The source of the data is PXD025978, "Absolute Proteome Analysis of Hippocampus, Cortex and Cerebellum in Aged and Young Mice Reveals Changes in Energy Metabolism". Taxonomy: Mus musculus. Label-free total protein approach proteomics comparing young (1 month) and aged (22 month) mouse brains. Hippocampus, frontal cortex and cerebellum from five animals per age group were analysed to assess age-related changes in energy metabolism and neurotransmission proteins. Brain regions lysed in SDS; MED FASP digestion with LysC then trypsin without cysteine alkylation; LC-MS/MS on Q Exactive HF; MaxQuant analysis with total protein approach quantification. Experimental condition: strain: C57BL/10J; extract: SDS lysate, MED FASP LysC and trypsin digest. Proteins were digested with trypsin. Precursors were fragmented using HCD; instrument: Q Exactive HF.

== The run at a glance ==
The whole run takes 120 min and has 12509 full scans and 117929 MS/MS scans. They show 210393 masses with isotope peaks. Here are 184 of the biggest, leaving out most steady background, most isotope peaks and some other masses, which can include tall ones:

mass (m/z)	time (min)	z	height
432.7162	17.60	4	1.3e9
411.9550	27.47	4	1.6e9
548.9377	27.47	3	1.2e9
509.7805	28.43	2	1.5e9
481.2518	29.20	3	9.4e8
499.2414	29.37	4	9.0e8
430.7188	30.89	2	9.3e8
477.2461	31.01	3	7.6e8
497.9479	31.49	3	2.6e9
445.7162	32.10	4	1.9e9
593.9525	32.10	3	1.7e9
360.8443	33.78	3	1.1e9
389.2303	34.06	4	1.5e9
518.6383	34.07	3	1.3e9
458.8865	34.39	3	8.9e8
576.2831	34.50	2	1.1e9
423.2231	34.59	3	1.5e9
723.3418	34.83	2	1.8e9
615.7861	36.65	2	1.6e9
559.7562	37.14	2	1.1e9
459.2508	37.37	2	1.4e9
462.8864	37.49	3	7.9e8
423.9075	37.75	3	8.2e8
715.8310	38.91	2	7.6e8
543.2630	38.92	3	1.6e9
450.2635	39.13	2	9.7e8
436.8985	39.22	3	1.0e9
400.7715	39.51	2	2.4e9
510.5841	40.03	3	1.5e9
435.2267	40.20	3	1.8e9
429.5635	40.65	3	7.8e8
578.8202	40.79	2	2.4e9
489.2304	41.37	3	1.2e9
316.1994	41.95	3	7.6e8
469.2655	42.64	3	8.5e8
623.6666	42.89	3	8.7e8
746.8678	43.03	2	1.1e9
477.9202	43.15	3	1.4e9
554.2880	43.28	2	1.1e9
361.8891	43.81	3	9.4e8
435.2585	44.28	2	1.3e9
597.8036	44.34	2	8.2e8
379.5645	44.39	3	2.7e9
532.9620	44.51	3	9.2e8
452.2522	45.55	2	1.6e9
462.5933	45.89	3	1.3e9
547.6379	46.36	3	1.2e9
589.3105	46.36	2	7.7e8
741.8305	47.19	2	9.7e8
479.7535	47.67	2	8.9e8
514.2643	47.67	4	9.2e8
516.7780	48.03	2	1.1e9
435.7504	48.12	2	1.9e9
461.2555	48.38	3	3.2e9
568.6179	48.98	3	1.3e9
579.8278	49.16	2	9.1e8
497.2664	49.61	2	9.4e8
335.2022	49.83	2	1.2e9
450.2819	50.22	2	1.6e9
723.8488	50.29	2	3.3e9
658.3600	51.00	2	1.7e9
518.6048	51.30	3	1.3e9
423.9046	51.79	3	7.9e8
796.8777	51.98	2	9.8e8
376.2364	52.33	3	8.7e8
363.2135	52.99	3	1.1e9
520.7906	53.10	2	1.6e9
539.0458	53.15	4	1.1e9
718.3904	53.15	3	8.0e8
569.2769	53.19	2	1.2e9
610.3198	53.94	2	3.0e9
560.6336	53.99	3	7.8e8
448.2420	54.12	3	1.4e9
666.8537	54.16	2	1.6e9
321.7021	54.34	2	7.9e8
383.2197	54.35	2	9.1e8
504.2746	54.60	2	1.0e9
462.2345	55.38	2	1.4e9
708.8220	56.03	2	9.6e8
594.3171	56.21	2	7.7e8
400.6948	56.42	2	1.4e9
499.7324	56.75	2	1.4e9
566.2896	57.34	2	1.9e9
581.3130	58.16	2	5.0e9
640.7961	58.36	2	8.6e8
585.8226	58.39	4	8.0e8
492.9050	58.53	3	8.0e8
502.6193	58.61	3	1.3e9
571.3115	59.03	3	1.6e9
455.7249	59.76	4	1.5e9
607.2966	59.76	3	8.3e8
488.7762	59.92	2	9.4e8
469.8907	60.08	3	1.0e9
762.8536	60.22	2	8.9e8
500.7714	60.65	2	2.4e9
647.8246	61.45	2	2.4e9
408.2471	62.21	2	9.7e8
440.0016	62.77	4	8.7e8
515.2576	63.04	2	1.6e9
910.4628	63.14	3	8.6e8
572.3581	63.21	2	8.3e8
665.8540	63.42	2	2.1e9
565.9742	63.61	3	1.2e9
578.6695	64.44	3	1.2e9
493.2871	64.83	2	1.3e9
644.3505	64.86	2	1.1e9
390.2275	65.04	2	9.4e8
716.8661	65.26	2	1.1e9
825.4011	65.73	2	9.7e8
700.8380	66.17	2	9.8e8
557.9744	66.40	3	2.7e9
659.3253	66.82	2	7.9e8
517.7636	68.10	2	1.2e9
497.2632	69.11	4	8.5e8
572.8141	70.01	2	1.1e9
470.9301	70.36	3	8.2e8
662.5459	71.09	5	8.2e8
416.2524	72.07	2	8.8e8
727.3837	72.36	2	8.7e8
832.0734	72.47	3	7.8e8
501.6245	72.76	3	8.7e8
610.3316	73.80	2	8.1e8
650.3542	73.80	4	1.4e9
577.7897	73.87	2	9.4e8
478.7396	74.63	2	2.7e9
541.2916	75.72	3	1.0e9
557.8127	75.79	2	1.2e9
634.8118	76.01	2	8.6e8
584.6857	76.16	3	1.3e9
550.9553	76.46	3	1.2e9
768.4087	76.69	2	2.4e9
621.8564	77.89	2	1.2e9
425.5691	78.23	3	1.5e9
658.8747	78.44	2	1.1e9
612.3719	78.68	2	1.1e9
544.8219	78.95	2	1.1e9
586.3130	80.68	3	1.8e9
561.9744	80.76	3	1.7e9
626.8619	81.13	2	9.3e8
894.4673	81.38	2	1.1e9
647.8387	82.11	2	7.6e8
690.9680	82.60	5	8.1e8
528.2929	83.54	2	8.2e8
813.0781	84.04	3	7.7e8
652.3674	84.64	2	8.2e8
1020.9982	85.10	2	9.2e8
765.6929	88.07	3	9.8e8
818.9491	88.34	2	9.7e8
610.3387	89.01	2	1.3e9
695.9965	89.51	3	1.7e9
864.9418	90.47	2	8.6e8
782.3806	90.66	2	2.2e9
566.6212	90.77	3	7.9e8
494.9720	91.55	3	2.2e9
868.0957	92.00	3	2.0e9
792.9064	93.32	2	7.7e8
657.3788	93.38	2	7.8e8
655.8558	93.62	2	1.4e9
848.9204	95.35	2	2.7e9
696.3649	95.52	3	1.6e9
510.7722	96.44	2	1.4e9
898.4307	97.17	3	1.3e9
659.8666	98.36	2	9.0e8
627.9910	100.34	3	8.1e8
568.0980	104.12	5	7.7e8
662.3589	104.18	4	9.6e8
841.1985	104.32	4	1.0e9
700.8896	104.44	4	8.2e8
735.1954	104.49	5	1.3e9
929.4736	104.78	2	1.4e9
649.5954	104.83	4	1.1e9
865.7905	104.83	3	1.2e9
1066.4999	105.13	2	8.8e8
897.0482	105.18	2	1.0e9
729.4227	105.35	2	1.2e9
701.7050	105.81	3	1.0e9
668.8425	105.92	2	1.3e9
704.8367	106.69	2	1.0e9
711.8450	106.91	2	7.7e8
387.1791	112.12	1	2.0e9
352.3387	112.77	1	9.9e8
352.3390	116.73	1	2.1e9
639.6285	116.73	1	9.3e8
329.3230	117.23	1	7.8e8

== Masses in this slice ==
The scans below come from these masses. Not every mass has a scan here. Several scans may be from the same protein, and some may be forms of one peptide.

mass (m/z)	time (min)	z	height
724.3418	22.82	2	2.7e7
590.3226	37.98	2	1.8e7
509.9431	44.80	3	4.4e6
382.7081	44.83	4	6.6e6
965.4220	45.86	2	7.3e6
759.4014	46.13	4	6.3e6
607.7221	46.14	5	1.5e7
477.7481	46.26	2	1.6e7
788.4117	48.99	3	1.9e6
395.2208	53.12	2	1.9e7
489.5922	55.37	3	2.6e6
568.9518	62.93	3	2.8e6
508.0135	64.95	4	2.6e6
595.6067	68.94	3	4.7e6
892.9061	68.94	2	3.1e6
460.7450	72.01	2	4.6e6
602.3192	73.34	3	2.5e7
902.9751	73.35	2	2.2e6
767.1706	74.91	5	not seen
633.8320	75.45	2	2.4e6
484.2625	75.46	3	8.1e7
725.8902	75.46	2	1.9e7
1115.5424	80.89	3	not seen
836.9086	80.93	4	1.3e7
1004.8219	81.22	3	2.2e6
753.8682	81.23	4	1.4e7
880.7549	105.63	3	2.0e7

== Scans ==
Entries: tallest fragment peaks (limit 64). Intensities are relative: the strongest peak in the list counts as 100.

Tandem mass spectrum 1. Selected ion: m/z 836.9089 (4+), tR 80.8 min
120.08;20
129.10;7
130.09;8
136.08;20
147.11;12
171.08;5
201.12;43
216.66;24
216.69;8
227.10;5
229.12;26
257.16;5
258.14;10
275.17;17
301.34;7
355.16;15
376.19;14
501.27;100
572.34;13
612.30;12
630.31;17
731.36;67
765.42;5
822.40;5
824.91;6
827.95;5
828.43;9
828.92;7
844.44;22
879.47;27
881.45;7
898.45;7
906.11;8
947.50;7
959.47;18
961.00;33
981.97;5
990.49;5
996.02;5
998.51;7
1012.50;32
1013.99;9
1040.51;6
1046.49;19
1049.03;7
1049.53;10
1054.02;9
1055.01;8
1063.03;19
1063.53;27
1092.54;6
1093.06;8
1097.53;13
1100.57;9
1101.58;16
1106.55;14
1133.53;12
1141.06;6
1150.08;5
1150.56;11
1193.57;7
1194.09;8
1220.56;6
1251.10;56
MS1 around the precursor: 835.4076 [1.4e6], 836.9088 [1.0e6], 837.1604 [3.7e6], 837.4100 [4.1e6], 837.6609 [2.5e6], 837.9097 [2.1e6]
Peak assignments: y1 (147.11), y2 (275.17), y4 (501.27), y5 (630.31), y6 (731.36), y7 (844.44), y8 (959.47), y9 (1046.49), y10 (1133.53), y11 (1220.56), y27+++ (990.49), b2 (229.12), b3 (376.19), b7 (881.45), b16++ (879.47), b17++ (961.00), b18++ (1012.50), b19++ (1063.03), b20++ (1106.55), b21++ (1150.08), b22++ (1193.57), b23++ (1251.10), y1-H2O (129.10), y1-NH3 (130.09), y2-H2O (257.16), y2-NH3 (258.14), y5-H2O (612.30), b19-H2O++ (1054.02), b20-H2O++ (1097.53), b21-H2O++ (1141.06), a2 (201.12), internal EP (227.10), internal PEQ (355.16), imm. F (120.08), imm. Y (136.08), b19++ isotope (1063.53)
Sequence: DLFYVSRPPLARSSPAYCTSSSDITEPEQK
Match confidence: 99%
Source protein: Ras/Rap GTPase-activating protein SynGAP (Syngap1, F6SEU4)

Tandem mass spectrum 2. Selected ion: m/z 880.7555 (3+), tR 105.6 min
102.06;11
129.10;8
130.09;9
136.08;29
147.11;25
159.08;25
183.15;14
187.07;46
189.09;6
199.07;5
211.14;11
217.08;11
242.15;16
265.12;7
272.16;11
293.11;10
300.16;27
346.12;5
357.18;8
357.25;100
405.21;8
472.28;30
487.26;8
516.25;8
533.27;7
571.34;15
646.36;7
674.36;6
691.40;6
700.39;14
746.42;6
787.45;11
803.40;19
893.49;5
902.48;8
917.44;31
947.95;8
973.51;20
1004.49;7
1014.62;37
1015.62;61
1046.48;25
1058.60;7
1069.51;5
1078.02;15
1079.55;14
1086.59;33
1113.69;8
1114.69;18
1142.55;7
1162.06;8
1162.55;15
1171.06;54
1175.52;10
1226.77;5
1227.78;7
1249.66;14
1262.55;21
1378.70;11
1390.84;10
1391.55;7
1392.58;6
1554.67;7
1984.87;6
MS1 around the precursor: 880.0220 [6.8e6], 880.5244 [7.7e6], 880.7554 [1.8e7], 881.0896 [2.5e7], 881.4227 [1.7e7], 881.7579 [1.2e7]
Peak assignments: y1 (147.11), y3 (357.25), y4 (472.28), y5 (571.34), y6 (700.39), y7 (803.40), y8 (917.44), y9 (1046.48), y10 (1175.52), y11 (1262.55), y13 (1554.67), y16++ (947.95), y17++ (1004.49), y18++ (1078.02), y19++ (1142.55), y20++ (1171.06), b2 (187.07), b3 (300.16), b4 (357.18), b8 (902.48), b9 (973.51), b9++ (487.26), b10 (1086.59), b11 (1249.66), b12 (1378.70), y1-H2O (129.10), y1-NH3 (130.09), y18-NH3++ (1069.51), y20-H2O++ (1162.06), y20-NH3++ (1162.55), a2 (159.08), a3 (272.16), a10 (1058.60), internal PI-CO (183.15), internal ES-CO (189.09), internal ES-H2O (199.07), internal PI (211.14), internal ES (217.08), internal AIG (242.15), internal YE-CO (265.12), internal YE (293.11), internal ESE (346.12), imm. E (102.06), imm. Y (136.08)
Sequence: DAIGEFIRALYESEENCEVDPIK
Match confidence: 99%
Source protein: Ras/Rap GTPase-activating protein SynGAP (Syngap1, F6SEU4)

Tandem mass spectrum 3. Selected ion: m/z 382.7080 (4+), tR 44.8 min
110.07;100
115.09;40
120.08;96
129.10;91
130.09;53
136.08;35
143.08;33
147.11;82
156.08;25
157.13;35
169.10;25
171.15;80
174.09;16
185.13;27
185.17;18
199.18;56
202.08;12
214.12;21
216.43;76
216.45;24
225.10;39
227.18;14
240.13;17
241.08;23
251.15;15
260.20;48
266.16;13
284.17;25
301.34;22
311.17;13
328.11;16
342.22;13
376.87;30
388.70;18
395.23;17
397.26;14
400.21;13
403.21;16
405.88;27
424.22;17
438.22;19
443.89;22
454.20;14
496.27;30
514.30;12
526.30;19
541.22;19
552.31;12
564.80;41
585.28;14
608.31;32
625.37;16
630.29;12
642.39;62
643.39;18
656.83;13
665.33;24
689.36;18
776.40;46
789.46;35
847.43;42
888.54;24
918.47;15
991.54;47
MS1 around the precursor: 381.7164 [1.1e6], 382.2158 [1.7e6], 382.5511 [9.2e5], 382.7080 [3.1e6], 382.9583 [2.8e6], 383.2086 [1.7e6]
Peak assignments: y1 (147.11), y2 (260.20), y5 (642.39), y6 (789.46), y6++ (395.23), y7 (888.54), y8 (991.54), y8++ (496.27), y9++ (564.80), y9+++ (376.87), y10++ (608.31), y10+++ (405.88), y11++ (665.33), y11+++ (443.89), b4 (400.21), y1-H2O (129.10), y1-NH3 (130.09), y5-NH3 (625.37), y11-NH3++ (656.83), a2 (171.15), internal NS-CO (174.09), internal NS (202.08), internal VN (214.12), internal SH (225.10), internal HC (241.08), internal SHC (328.11), imm. H (110.07), imm. F (120.08)
Sequence: VVNSHCVFPRELK
Match confidence: 99%
Source protein: Ras/Rap GTPase-activating protein SynGAP (Syngap1, F6SEU4)

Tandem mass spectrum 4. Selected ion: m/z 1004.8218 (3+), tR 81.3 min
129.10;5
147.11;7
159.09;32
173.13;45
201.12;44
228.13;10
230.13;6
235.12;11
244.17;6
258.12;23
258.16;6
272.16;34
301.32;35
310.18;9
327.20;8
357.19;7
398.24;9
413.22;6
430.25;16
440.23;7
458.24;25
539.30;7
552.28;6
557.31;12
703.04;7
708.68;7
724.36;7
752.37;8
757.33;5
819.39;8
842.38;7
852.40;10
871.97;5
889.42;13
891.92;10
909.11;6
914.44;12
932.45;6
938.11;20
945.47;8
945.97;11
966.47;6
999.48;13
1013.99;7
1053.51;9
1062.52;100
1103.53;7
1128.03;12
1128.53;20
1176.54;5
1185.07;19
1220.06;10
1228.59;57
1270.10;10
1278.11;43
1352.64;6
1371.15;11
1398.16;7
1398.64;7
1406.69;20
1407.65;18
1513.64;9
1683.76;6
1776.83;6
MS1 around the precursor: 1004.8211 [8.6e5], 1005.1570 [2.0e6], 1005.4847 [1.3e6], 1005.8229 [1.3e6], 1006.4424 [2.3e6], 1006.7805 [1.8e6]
Peak assignments: y1 (147.11), y2 (310.18), y5 (724.36), y7 (966.47), y8 (1103.53), y8++ (552.28), y12++ (752.37), y15 (1776.83), y16++ (945.47), y17++ (1013.99), y18++ (1062.52), y19++ (1128.03), y20++ (1185.07), y21++ (1228.59), y22++ (1278.11), y23++ (1371.15), y23+++ (914.44), y24++ (1406.69), y24+++ (938.11), b2 (201.12), b3 (272.16), b4 (458.24), b5 (557.31), b8 (889.42), y1-H2O (129.10), y18-H2O++ (1053.51), y20-NH3++ (1176.54), y21-NH3++ (1220.06), y24-NH3++ (1398.16), b4-H2O (440.23), b5-H2O (539.30), a2 (173.13), a3 (244.17), a4 (430.25), internal AW-CO (230.13), internal PH (235.12), internal AW (258.12), internal VAW (357.19), imm. W (159.09), y16++ isotope (945.97), y19++ isotope (1128.53)
Sequence: TVAWVSNMPHLSADIESAHIEREEYK
Match confidence: 99%
Source protein: Ras/Rap GTPase-activating protein SynGAP (Syngap1, F6SEU4)

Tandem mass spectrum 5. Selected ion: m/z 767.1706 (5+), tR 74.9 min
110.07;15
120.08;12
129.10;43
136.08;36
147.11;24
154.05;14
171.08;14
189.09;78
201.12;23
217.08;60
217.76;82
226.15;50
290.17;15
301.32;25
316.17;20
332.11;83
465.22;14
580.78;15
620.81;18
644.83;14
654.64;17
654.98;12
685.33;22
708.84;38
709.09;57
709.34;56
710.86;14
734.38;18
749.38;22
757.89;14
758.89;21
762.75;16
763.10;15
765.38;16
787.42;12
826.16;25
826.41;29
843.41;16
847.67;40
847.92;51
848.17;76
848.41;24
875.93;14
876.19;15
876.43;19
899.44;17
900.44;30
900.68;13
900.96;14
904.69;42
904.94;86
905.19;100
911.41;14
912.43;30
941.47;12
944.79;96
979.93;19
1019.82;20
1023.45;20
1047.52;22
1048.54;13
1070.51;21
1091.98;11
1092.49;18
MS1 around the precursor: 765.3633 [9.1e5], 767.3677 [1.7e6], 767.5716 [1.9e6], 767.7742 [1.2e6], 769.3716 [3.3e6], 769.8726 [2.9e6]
Peak assignments: y4++ (290.17), y11++ (620.81), y12++ (685.33), y16++ (911.41), y17++ (979.93), y18++ (1023.45), y19++ (1091.98), y25+++ (912.43), y26+++ (944.79), b2 (217.08), b3 (332.11), a2 (189.09), imm. H (110.07), imm. F (120.08), imm. Y (136.08), y19++ isotope (1092.49)
Sequence: SEDLSSGVPKPPAASILHSHSYSDEFGPSGTDFTRR
Match confidence: 90%
Source protein: Ras/Rap GTPase-activating protein SynGAP (Syngap1, F6SEU4)

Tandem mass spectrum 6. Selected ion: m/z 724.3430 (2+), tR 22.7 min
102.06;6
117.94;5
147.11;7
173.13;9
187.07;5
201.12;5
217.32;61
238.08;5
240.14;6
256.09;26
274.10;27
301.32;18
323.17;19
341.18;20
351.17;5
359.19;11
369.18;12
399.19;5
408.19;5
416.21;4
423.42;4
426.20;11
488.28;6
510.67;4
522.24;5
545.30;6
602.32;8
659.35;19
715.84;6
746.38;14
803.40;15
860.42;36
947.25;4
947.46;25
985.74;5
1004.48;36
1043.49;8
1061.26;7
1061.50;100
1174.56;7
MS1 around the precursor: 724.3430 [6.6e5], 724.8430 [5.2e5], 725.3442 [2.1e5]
Peak assignments: y1 (147.11), y6 (488.28), y7 (545.30), y8 (602.32), y9 (659.35), y10 (746.38), y11 (803.40), y12 (860.42), y13 (947.46), y14 (1004.48), y15 (1061.50), b2 (187.07), b3 (274.10), y15-H2O (1043.49), y15-H2O++ (522.24), b3-H2O (256.09), b4-H2O (369.18), b5-H2O (426.20), a1 (102.06), precursor-NH3++ (715.84), internal SI-CO (173.13), internal SI (201.12)
Sequence: EGSIGGSGGSGGGGGGGLK
Match confidence: 99%
Source protein: Ras/Rap GTPase-activating protein SynGAP (Syngap1, F6SEU4)

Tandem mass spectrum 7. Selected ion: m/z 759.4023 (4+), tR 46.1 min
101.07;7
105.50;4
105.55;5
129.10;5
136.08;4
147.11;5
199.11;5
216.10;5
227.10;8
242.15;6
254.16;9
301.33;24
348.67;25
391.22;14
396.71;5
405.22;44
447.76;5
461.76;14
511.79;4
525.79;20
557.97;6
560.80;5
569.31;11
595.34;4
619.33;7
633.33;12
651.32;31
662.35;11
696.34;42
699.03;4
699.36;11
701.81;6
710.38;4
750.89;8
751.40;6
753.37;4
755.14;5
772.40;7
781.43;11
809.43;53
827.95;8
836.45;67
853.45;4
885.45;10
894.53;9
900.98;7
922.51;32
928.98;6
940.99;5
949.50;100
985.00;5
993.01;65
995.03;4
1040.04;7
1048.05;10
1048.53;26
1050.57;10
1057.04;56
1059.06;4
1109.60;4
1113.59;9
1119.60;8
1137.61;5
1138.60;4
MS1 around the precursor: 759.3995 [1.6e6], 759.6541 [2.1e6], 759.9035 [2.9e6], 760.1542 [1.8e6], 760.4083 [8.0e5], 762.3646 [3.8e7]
Peak assignments: y1 (147.11), y15++ (836.45), y15+++ (557.97), y16++ (900.98), y17++ (949.50), y17+++ (633.33), y18++ (993.01), y18+++ (662.35), y19++ (1057.04), y20++ (1113.59), b2 (254.16), b7 (696.34), b7++ (348.67), b8 (809.43), b8++ (405.22), b9 (922.51), b9++ (461.76), b10 (1050.57), b10++ (525.79), b11 (1137.61), b11++ (569.31), y1-H2O (129.10), y15-NH3++ (827.95), y17-NH3++ (940.99), y19-H2O++ (1048.05), y19-NH3++ (1048.53), b8-NH3++ (396.71), b11-H2O (1119.60), b11-NH3++ (560.80), a8 (781.43), a11 (1109.60), precursor-NH3++++ (755.14), internal PE-CO (199.11), internal QS (216.10), internal PE (227.10), internal LQ (242.15), imm. Q (101.07), imm. Y (136.08)
Sequence: PRPSSGNLLQSPEPSYGPARPRQQSLSK
Match confidence: 90%
Source protein: Ras/Rap GTPase-activating protein SynGAP (Syngap1, F6SEU4)

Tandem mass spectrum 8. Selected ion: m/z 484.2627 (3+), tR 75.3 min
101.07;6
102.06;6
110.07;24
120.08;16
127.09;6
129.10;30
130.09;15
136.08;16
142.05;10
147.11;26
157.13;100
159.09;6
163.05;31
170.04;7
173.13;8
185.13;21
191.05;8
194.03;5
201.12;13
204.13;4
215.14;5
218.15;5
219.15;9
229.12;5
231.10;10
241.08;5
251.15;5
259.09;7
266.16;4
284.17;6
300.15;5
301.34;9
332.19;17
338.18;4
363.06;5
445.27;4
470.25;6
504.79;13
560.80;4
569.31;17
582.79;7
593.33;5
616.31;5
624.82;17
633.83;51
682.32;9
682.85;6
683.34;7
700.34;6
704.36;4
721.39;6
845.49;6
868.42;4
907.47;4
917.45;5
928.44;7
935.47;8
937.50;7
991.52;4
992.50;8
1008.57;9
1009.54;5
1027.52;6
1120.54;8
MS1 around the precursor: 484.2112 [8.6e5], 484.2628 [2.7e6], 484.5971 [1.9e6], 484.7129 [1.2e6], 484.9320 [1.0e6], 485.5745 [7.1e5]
Peak assignments: y1 (147.11), y3 (332.19), y4 (445.27), y7 (845.49), y8 (1008.57), y8++ (504.79), y9++ (569.31), y10++ (633.83), b2 (185.13), y1-H2O (129.10), y1-NH3 (130.09), y10-H2O++ (624.82), a2 (157.13), internal EE-CO (231.10), internal EE-H2O (241.08), internal EE (259.09), imm. Q (101.07), imm. E (102.06), imm. Y (136.08)
Sequence: AIEEYMRLIGQK
Match confidence: 99%
Source protein: Ras/Rap GTPase-activating protein SynGAP (Syngap1, F6SEU4)

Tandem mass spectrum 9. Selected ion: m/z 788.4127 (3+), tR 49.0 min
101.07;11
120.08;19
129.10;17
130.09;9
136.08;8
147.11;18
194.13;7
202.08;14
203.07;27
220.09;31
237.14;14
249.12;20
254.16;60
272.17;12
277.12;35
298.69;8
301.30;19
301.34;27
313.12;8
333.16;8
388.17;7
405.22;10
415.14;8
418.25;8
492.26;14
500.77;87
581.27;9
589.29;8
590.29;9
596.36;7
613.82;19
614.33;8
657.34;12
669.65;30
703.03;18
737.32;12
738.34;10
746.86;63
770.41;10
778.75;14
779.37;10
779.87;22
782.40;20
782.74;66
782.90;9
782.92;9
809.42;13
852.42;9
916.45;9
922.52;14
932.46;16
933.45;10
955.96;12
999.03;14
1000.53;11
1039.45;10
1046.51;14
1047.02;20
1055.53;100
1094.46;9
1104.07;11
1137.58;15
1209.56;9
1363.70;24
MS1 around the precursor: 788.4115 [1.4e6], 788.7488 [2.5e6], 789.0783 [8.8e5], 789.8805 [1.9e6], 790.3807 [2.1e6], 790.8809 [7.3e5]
Against scan 7, the neutral mass is about 671.36 Da lighter. Shared peaks include scan 7's b2, b8, b8++ and b9. Shifted by that mass, divided by the ion's charge: scan 7's y15++ to 500.77 (y9++ here), y17++ to 613.82 (y11++ here), y18++ to 657.34 (y12++ here).
Peak assignments: y2 (272.17), y5 (596.36), y5++ (298.69), y9 (1000.53), y9++ (500.77), y11++ (613.82), y12++ (657.34), y20++ (1055.53), b2 (254.16), b8 (809.42), b8++ (405.22), b9 (922.52), b11 (1137.58), b13 (1363.70), y9-NH3++ (492.26), y20-NH3++ (1047.02), b2-NH3 (237.14), precursor-H2O+++ (782.40), precursor-NH3+++ (782.74), imm. Q (101.07), imm. Y (136.08)
Sequence: PRPSSGNLLQSPEPSYGPARPR
Match confidence: 90%
Source protein: Ras/Rap GTPase-activating protein SynGAP (Syngap1, F6SEU4)

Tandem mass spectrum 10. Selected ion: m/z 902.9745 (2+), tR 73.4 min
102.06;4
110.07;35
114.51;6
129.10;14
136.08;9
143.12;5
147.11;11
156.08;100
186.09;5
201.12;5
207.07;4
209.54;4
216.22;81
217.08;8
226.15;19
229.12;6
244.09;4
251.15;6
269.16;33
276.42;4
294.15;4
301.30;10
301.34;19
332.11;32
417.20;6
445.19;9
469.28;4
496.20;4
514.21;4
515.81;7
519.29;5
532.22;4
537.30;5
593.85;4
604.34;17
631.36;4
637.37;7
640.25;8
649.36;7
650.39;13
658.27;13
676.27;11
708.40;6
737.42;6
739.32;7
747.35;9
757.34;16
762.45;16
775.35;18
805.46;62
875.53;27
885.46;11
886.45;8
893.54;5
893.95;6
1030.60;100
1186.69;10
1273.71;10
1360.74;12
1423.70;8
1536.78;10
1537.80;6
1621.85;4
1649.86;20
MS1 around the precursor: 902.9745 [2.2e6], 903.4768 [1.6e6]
Peak assignments: y1 (156.08), y2 (269.16), y4 (469.28), y7 (708.40), y8 (805.46), y10 (1030.60), y10++ (515.81), y12 (1186.69), y12++ (593.85), y13 (1273.71), y13++ (637.37), y14 (1360.74), y15++ (737.42), b2 (217.08), b3 (332.11), b4 (445.19), b5 (532.22), b7 (676.27), b8 (775.35), b15 (1423.70), b16 (1536.78), b17 (1649.86), y2-H2O (251.15), b5-H2O (514.21), b7-H2O (658.27), b8-H2O (757.34), a4 (417.20), a8 (747.35), internal LS (201.12), internal PK (226.15), internal PPAASI (537.30), imm. E (102.06), imm. H (110.07)
Sequence: SEDLSSGVPKPPAASILH
Match confidence: 99%
Source protein: Ras/Rap GTPase-activating protein SynGAP (Syngap1, F6SEU4)

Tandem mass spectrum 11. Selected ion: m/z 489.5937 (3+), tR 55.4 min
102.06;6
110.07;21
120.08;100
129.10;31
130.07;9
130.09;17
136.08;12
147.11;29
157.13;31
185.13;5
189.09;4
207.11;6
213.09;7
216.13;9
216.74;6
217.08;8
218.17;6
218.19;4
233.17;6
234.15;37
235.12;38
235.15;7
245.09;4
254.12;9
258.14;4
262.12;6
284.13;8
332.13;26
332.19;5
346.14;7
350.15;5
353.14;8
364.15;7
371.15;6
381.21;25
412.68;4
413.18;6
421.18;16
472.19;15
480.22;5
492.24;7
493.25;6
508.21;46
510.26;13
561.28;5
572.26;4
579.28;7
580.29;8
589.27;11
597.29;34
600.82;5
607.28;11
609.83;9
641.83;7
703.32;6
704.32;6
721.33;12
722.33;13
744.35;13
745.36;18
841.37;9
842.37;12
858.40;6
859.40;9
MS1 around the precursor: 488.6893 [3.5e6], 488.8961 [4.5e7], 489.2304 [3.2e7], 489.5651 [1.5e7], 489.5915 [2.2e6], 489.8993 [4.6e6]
Relative to scan 8, the neutral mass is about 15.99 Da heavier. Recurring here: scan 8's b2, y1 and y3. Moved by the same mass, divided by the ion's charge: that scan's y10++ to 641.83.
Peak assignments: y1 (147.11), y3 (332.19), y10++ (641.83), b2 (185.13), y1-H2O (129.10), y1-NH3 (130.09), y2-NH3 (258.14), y10-CH4SO++ (609.83), a2 (157.13), imm. E (102.06), imm. Y (136.08)
Sequence: AIEEYM[+15.9949]RLIGQK
Match confidence: 90%
Source protein: Ras/Rap GTPase-activating protein SynGAP (Syngap1, F6SEU4)
Probably mixed in: HPDASVNFSEFSK/3 at m/z 488.90, with y2 (234.15), b2 (235.12), b3 (350.15), y3 (381.21), b4 (421.18), b5 (508.21), y5 (597.29), b6 (607.28), b7 (721.33), y6 (744.35), y7 (858.40)

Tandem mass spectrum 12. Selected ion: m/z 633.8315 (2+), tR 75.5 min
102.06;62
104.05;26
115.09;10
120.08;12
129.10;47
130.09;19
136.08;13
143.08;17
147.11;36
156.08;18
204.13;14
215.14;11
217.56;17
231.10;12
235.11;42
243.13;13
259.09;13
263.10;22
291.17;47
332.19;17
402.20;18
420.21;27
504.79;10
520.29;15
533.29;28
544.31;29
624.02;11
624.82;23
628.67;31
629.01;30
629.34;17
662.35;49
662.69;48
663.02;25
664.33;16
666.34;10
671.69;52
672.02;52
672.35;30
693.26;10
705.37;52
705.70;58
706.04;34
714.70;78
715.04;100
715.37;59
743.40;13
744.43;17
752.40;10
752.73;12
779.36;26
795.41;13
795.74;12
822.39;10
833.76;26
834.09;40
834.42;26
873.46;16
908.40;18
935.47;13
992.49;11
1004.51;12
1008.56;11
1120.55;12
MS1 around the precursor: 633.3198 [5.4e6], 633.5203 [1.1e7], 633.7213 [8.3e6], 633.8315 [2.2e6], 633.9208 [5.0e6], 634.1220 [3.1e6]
Relative to scan 8, the neutral mass is about 184.12 Da lighter. The two peak together, so the shorter may have broken off the longer in the ion source. Recurring here: scan 8's y1, y3, y8 and y8++.
Peak assignments: y1 (147.11), y3 (332.19), y8 (1008.56), y8++ (504.79), b2 (259.09), b6 (822.39), b7 (935.47), b8 (992.49), b9 (1120.55), y1-H2O (129.10), y1-NH3 (130.09), a1 (102.06), a2 (231.10), precursor-H2O++ (624.82), imm. M (104.05), imm. Y (136.08)
Sequence: EEYMRLIGQK
Match confidence: 50%
Runners-up: anything else (50%)
Source protein: Ras/Rap GTPase-activating protein SynGAP (Syngap1, F6SEU4), if the peptide is right

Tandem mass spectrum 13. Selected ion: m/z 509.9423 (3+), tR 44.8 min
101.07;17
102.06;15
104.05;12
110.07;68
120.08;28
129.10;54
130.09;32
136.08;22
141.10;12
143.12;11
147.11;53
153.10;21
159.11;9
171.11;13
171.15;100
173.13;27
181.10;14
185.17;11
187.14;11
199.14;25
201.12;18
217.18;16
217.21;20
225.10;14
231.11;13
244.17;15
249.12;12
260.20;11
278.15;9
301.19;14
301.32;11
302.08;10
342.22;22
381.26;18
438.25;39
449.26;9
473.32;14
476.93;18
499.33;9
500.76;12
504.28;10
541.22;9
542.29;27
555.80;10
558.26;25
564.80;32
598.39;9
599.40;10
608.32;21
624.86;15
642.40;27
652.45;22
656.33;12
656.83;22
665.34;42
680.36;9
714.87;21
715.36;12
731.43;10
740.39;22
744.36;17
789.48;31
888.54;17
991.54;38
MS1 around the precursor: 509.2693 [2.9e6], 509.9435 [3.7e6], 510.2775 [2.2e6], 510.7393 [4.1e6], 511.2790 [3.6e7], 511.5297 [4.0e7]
Same neutral mass as scan 3, at another charge and at about the same time. Recurring here: that scan's y1, y2, y5, y7, y8, y9++, y10++ and y11++.
Peak assignments: y1 (147.11), y2 (260.20), y5 (642.40), y7 (888.54), y8 (991.54), y9++ (564.80), y10++ (608.32), y11++ (665.34), y12++ (714.87), b2 (199.14), y1-H2O (129.10), y1-NH3 (130.09), y9-H2O++ (555.80), y11-H2O++ (656.33), y11-NH3++ (656.83), a2 (171.15), internal SH (225.10), imm. E (102.06), imm. H (110.07), imm. F (120.08)
Sequence: VVNSHCVFPRELK
Match confidence: 99%
Source protein: Ras/Rap GTPase-activating protein SynGAP (Syngap1, F6SEU4)

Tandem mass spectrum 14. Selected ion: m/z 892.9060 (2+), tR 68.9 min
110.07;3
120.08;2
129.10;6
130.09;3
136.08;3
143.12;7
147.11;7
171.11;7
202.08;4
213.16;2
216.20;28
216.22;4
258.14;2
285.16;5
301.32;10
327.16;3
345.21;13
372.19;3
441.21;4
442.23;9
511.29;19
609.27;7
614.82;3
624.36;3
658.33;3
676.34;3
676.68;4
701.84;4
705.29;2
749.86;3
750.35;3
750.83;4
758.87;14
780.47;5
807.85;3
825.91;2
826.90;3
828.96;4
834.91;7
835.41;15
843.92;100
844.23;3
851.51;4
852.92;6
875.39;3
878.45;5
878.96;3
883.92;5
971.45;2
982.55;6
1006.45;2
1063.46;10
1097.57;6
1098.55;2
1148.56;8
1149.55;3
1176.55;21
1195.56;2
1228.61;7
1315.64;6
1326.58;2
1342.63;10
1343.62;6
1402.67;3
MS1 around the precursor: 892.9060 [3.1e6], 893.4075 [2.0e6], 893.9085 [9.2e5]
Peak assignments: y1 (147.11), y3 (345.21), y5 (609.27), y7 (878.45), y10 (1195.56), y13++ (750.83), y14++ (807.85), b2 (171.11), b3 (285.16), b4 (372.19), b10 (1063.46), b11 (1176.55), y1-H2O (129.10), y1-NH3 (130.09), y5-H3PO4 (511.29), y7-H3PO4 (780.47), y8-H3PO4 (851.51), y9-H3PO4 (982.55), y10-H3PO4 (1097.57), y11-H3PO4 (1228.61), y11-H3PO4++ (614.82), y12-H3PO4 (1315.64), y12-H3PO4++ (658.33), y13-H3PO4 (1402.67), y13-H3PO4++ (701.84), y14-H3PO4++ (758.87), b5-H2O (441.21), b13-H3PO4 (1342.63), a2 (143.12), precursor-H3PO4++ (843.92), internal NS (202.08)
Sequence: GLNSSMDMARLPS[+79.9663]PTK
Match confidence: 99%
Source protein: Ras/Rap GTPase-activating protein SynGAP (Syngap1, F6SEU4)

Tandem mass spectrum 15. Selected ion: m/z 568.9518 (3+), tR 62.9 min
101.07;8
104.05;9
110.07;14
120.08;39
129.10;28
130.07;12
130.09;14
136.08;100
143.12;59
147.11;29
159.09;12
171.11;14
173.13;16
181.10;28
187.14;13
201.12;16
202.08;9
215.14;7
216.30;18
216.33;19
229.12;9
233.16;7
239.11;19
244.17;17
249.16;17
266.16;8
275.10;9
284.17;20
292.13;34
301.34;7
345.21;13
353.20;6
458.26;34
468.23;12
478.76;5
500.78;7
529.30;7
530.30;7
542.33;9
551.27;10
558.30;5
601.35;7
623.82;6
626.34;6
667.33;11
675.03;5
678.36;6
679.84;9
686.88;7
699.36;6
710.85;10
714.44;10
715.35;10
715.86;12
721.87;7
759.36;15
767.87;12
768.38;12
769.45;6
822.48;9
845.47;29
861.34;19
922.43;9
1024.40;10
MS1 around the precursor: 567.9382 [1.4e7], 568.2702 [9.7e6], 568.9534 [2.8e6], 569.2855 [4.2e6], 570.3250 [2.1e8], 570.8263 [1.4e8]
Relative to scan 14, this peptide measures about 79.96 Da lighter. Recurring here: that scan's b2, y1 and y3. Moved by the same mass, divided by the ion's charge: scan 14's y5 to 529.30, y13++ to 710.85, y14++ to 767.87.
Peak assignments: y1 (147.11), y3 (345.21), y5 (529.30), y9++ (500.78), y10++ (558.30), y11++ (623.82), y12++ (667.33), y13++ (710.85), y14++ (767.87), b2 (171.11), y1-H2O (129.10), y1-NH3 (130.09), y14-NH3++ (759.36), a2 (143.12), imm. M (104.05), y14++ isotope (768.38)
Sequence: GLNSSMDMARLPSPTK
Match confidence: 99%
Source protein: Ras/Rap GTPase-activating protein SynGAP (Syngap1, F6SEU4)

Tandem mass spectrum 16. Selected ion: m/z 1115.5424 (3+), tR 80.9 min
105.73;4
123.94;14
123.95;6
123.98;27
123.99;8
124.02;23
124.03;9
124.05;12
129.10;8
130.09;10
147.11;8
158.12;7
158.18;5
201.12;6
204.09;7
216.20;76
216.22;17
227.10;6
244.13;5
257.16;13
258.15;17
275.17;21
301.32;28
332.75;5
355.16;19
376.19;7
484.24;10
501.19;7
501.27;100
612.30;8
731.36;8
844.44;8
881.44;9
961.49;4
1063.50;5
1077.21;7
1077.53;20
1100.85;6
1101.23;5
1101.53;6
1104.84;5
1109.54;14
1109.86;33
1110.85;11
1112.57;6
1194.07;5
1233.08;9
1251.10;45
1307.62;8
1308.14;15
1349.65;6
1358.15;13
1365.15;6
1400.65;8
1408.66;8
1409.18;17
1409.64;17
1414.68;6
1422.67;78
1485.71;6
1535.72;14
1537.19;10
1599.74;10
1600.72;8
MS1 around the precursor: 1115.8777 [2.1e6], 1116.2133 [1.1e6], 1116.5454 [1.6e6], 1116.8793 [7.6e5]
The same neutral mass as scan 1, at another charge and at about the same time. Recurring here: scan 1's b3, b7, b23++, y1, y2, y4, y6 and y7.
Peak assignments: y1 (147.11), y2 (275.17), y4 (501.27), y6 (731.36), y7 (844.44), b3 (376.19), b7 (881.44), b23++ (1251.10), b24++ (1307.62), b25++ (1358.15), b26++ (1422.67), b28++ (1535.72), b29++ (1599.74), y1-H2O (129.10), y1-NH3 (130.09), y2-H2O (257.16), y2-NH3 (258.15), y4-NH3 (484.24), y5-H2O (612.30), b8-NH3 (961.49), b25-NH3++ (1349.65), a2 (201.12), precursor-H2O+++ (1109.54), precursor-NH3+++ (1109.86), internal EP (227.10), internal PEQ (355.16), b24++ isotope (1308.14)
Sequence: DLFYVSRPPLARSSPAYCTSSSDITEPEQK
Match confidence: 90%
Source protein: Ras/Rap GTPase-activating protein SynGAP (Syngap1, F6SEU4)

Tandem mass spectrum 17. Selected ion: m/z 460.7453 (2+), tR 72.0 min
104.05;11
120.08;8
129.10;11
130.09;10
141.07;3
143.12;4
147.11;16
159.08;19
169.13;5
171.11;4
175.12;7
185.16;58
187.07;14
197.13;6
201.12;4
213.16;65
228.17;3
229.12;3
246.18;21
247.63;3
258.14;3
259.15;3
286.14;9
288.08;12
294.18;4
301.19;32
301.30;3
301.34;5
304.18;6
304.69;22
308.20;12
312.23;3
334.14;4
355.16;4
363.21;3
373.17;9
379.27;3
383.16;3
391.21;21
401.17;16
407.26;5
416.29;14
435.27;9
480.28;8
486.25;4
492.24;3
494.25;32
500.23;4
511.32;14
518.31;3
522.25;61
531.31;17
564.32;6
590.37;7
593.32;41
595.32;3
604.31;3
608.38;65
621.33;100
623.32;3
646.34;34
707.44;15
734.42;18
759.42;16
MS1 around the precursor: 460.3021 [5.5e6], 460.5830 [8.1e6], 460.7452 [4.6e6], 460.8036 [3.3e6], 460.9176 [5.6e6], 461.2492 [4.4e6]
Peak assignments: y1 (175.12), y3 (435.27), y4 (564.32), y5 (621.33), y6 (734.42), b2 (187.07), y5-NH3 (604.31), a2 (159.08), imm. F (120.08)
Sequence: DAIGEFIR
Match confidence: 99%
Source protein: Ras/Rap GTPase-activating protein SynGAP (Syngap1, F6SEU4)
Probably mixed in: IVVPPLPGK/2 at m/z 460.30, with y1 (147.11), b2 (213.16), y3 (301.19), b3 (312.23), y5 (511.32), y6 (608.38), y7 (707.44)

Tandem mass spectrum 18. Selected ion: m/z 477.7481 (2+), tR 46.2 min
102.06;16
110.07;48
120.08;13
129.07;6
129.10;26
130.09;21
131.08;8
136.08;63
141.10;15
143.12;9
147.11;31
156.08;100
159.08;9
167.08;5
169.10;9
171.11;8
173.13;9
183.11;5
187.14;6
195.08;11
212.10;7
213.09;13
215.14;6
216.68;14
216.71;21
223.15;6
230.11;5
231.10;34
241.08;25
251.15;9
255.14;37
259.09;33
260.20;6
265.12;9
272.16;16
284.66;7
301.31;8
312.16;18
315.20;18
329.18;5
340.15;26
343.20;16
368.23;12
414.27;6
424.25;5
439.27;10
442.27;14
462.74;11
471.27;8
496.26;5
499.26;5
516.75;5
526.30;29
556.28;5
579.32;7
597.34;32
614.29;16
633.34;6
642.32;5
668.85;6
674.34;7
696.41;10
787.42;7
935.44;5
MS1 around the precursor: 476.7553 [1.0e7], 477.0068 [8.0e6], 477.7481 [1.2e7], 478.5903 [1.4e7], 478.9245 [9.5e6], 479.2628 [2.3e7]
Peak assignments: y1 (156.08), y2 (255.14), y3 (368.23), y4 (439.27), y5 (526.30), y6 (597.34), y7 (696.41), b2 (259.09), y6-H2O (579.32), b2-H2O (241.08), b3-H2O (340.15), a1 (102.06), a2 (231.10), internal AS-CO (131.08), internal VA-CO (143.12), internal AS (159.08), internal VA (171.11), internal ASA-H2O (212.10), internal ASA (230.11), internal SAL (272.16), internal VASA (329.18), internal ASAL (343.20), imm. H (110.07)
Sequence: EEVASALVH
Match confidence: 99%
Source protein: Ras/Rap GTPase-activating protein SynGAP (Syngap1, F6SEU4)

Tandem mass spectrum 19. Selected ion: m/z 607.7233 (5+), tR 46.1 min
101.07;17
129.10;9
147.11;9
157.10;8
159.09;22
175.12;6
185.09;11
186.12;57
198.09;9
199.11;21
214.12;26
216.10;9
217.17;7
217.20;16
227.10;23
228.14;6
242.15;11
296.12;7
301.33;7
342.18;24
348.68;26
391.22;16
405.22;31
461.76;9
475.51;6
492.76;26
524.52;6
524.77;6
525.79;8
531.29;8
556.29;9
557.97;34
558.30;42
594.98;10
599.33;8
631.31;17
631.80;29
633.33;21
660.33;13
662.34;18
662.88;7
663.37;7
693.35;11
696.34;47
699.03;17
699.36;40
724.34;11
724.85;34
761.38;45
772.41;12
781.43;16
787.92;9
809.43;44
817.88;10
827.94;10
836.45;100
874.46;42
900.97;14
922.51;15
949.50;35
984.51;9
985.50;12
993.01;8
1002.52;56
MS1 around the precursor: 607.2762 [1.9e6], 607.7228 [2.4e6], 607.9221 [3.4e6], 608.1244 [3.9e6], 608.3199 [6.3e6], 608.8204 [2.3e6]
Same neutral mass as scan 7, in a different charge state and at about the same time. The peaks in common include that scan's y1, y15++, y15+++, y16++, y17++, y17+++, y18++ and y18+++.
Peak assignments: y1 (147.11), y14++ (787.92), y15++ (836.45), y15+++ (557.97), y16++ (900.97), y17++ (949.50), y17+++ (633.33), y18++ (993.01), y18+++ (662.34), b7 (696.34), b7++ (348.68), b8 (809.43), b8++ (405.22), b9 (922.51), b9++ (461.76), b10++ (525.79), y1-H2O (129.10), y15-NH3++ (827.94), a8 (781.43), imm. Q (101.07), y15+++ isotope (558.30)
Sequence: PRPSSGNLLQSPEPSYGPARPRQQSLSK
Match confidence: 90%
Source protein: Ras/Rap GTPase-activating protein SynGAP (Syngap1, F6SEU4)

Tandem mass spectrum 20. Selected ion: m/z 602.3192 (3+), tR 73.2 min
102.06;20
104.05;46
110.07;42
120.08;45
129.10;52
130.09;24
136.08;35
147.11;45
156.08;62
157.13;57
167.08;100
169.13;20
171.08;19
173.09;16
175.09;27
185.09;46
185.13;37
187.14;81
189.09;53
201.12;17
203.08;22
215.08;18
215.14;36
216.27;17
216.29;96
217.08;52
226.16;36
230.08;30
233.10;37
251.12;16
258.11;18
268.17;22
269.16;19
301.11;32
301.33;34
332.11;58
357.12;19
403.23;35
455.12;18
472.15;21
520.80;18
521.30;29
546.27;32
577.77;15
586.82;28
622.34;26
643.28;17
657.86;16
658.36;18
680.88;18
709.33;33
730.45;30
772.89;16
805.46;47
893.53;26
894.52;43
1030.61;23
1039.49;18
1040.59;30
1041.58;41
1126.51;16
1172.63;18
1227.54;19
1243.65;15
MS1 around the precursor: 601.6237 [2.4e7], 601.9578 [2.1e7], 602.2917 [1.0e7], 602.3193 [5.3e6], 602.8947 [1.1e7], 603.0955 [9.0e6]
The same neutral mass as scan 10, in a different charge state and at about the same time. Shared peaks include scan 10's b2, b3, y1, y2, y8 and y10.
Peak assignments: y1 (156.08), y2 (269.16), y8 (805.46), y8++ (403.23), y10 (1030.61), y14++ (680.88), b2 (217.08), b3 (332.11), a2 (189.09), imm. E (102.06), imm. H (110.07)
Sequence: SEDLSSGVPKPPAASILH
Match confidence: 90%
Source protein: Ras/Rap GTPase-activating protein SynGAP (Syngap1, F6SEU4)

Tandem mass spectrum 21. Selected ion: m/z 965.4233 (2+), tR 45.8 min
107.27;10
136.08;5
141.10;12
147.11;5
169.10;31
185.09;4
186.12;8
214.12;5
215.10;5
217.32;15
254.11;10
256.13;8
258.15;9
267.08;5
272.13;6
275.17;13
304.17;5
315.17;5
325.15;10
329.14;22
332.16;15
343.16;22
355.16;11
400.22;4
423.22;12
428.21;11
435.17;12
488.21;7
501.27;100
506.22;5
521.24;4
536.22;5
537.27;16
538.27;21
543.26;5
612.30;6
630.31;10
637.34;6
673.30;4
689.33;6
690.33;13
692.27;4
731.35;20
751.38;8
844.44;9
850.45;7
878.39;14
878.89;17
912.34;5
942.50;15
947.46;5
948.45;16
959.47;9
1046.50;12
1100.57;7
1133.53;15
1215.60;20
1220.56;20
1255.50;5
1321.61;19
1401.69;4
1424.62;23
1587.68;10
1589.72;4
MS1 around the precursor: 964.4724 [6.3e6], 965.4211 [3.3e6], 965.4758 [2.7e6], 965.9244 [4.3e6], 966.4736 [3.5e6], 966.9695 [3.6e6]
Relative to scan 16, this peptide measures about 1414.77 Da lighter. Recurring here: that scan's y1, y2, y4, y6 and y7.
Peak assignments: y1 (147.11), y2 (275.17), y4 (501.27), y5 (630.31), y6 (731.35), y7 (844.44), y8 (959.47), y9 (1046.50), y10 (1133.53), y11 (1220.56), y12 (1321.61), y13 (1424.62), y14 (1587.68), y16++ (878.39), b3 (272.13), b4 (343.16), b5 (506.22), y2-NH3 (258.15), y5-H2O (612.30), b3-H2O (254.11), b4-H2O (325.15), b5-H2O (488.21), b7-H2O (692.27), a4 (315.17), internal PA-CO (141.10), internal PA (169.10), internal SP (185.09), internal SPA (256.13), internal YC (267.08), internal PAY (332.16), internal PEQ (355.16), internal PAYC (435.17), internal PAYCT (536.22), imm. Y (136.08), y16++ isotope (878.89)
Sequence: SSPAYCTSSSDITEPEQK
Match confidence: 99%
Source protein: Ras/Rap GTPase-activating protein SynGAP (Syngap1, F6SEU4)

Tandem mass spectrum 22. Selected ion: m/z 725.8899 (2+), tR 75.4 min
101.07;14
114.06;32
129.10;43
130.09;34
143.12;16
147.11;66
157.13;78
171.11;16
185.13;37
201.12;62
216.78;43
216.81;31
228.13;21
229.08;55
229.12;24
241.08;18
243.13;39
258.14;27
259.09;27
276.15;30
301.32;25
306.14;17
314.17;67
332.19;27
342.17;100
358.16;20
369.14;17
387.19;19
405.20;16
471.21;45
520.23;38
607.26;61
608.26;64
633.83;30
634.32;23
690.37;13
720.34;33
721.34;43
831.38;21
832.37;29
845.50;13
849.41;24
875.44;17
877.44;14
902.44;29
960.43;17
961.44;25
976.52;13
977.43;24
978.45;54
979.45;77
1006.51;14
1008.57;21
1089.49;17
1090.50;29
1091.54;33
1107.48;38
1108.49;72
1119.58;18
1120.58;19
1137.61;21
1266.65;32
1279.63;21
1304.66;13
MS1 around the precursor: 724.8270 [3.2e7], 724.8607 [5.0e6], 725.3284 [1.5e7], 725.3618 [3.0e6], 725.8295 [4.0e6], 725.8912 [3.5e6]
Same neutral mass as scan 8, in a different charge state and at about the same time. Shared peaks include that scan's b2, y1, y3, y7, y8 and y10++.
Peak assignments: y1 (147.11), y3 (332.19), y7 (845.50), y8 (1008.57), y9 (1137.61), y10 (1266.65), y10++ (633.83), y11++ (690.37), b2 (185.13), b3 (314.17), b8 (1006.51), b9 (1119.58), b11 (1304.66), y1-H2O (129.10), y1-NH3 (130.09), y2-NH3 (258.14), y9-NH3 (1120.58), a2 (157.13), imm. Q (101.07)
Sequence: AIEEYMRLIGQK
Match confidence: 99%
Source protein: Ras/Rap GTPase-activating protein SynGAP (Syngap1, F6SEU4)

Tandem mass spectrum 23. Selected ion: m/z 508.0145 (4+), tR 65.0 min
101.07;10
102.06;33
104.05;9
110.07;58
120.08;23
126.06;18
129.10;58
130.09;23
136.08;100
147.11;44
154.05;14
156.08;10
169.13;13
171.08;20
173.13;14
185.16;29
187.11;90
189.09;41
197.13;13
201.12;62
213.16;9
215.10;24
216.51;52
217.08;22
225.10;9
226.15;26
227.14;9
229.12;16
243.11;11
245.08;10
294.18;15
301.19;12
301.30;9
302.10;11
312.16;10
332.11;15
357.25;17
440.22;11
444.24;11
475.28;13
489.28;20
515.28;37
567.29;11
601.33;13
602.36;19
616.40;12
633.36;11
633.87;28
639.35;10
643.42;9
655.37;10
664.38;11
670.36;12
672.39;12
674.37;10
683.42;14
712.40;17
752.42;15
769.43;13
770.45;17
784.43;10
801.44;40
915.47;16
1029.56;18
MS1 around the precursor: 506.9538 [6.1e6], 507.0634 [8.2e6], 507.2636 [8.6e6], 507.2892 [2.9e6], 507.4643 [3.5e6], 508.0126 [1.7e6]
Against scan 20, this peptide measures about 224.09 Da heavier. The peaks in common include scan 20's b2, b3 and y1. Moved by the same mass, divided by the ion's charge: scan 20's y8 to 1029.56 (y10 here), y8++ to 515.28 (y10++ here).
Peak assignments: y1 (156.08), y2 (243.11), y10 (1029.56), y10++ (515.28), b2 (217.08), b3 (332.11), y2-H2O (225.10), a2 (189.09), imm. E (102.06), imm. H (110.07)
Sequence: SEDLSSGVPKPPAASILHSH
Match confidence: 50%
Runners-up: anything else (50%)
Source protein: Ras/Rap GTPase-activating protein SynGAP (Syngap1, F6SEU4), if the peptide is right

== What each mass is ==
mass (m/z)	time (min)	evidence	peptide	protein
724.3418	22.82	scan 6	EGSIGGSGGSGGGGGGGLK	Syngap1
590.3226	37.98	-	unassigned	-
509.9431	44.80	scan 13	VVNSHCVFPRELK	Syngap1
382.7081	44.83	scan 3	VVNSHCVFPRELK	Syngap1
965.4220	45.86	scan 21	SSPAYCTSSSDITEPEQK	Syngap1
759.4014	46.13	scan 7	PRPSSGNLLQSPEPSYGPARPRQQSLSK	Syngap1
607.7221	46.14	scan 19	PRPSSGNLLQSPEPSYGPARPRQQSLSK	Syngap1
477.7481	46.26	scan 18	EEVASALVH	Syngap1
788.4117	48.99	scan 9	PRPSSGNLLQSPEPSYGPARPR	Syngap1
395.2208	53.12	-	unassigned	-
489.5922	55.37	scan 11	AIEEYM[+15.9949]RLIGQK	Syngap1
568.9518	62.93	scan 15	GLNSSMDMARLPSPTK	Syngap1
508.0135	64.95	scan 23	SEDLSSGVPKPPAASILHSH (uncertain)	Syngap1, if the peptide is right
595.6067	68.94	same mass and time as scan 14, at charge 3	GLNSSMDMARLPS[+79.9663]PTK	Syngap1
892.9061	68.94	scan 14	GLNSSMDMARLPS[+79.9663]PTK	Syngap1
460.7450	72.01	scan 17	DAIGEFIR	Syngap1
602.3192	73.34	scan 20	SEDLSSGVPKPPAASILH	Syngap1
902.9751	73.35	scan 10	SEDLSSGVPKPPAASILH	Syngap1
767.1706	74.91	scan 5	SEDLSSGVPKPPAASILHSHSYSDEFGPSGTDFTRR	Syngap1
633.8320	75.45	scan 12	EEYMRLIGQK (uncertain)	Syngap1, if the peptide is right
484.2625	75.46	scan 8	AIEEYMRLIGQK	Syngap1
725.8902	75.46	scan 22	AIEEYMRLIGQK	Syngap1
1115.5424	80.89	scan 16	DLFYVSRPPLARSSPAYCTSSSDITEPEQK	Syngap1
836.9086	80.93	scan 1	DLFYVSRPPLARSSPAYCTSSSDITEPEQK	Syngap1
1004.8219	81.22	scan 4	TVAWVSNMPHLSADIESAHIEREEYK	Syngap1
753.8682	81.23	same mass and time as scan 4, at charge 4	TVAWVSNMPHLSADIESAHIEREEYK	Syngap1
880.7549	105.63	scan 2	DAIGEFIRALYESEENCEVDPIK	Syngap1

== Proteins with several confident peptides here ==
- Scans 1, 2, 3, 4, 5, 6, 7, 8, 9, 10, 11, 13, 14, 15, 16, 17, 18, 19, 20, 21 and 22: 14 peptides of Ras/Rap GTPase-activating protein SynGAP (Syngap1, F6SEU4). These scans cover residues 445-453, 493-504, 508-530, 554-566, 776-791, 804-833, 985-1020, 1081-1127 and 1151-1176 of its 1340 residues. Scans 12 and 23 may belong here too.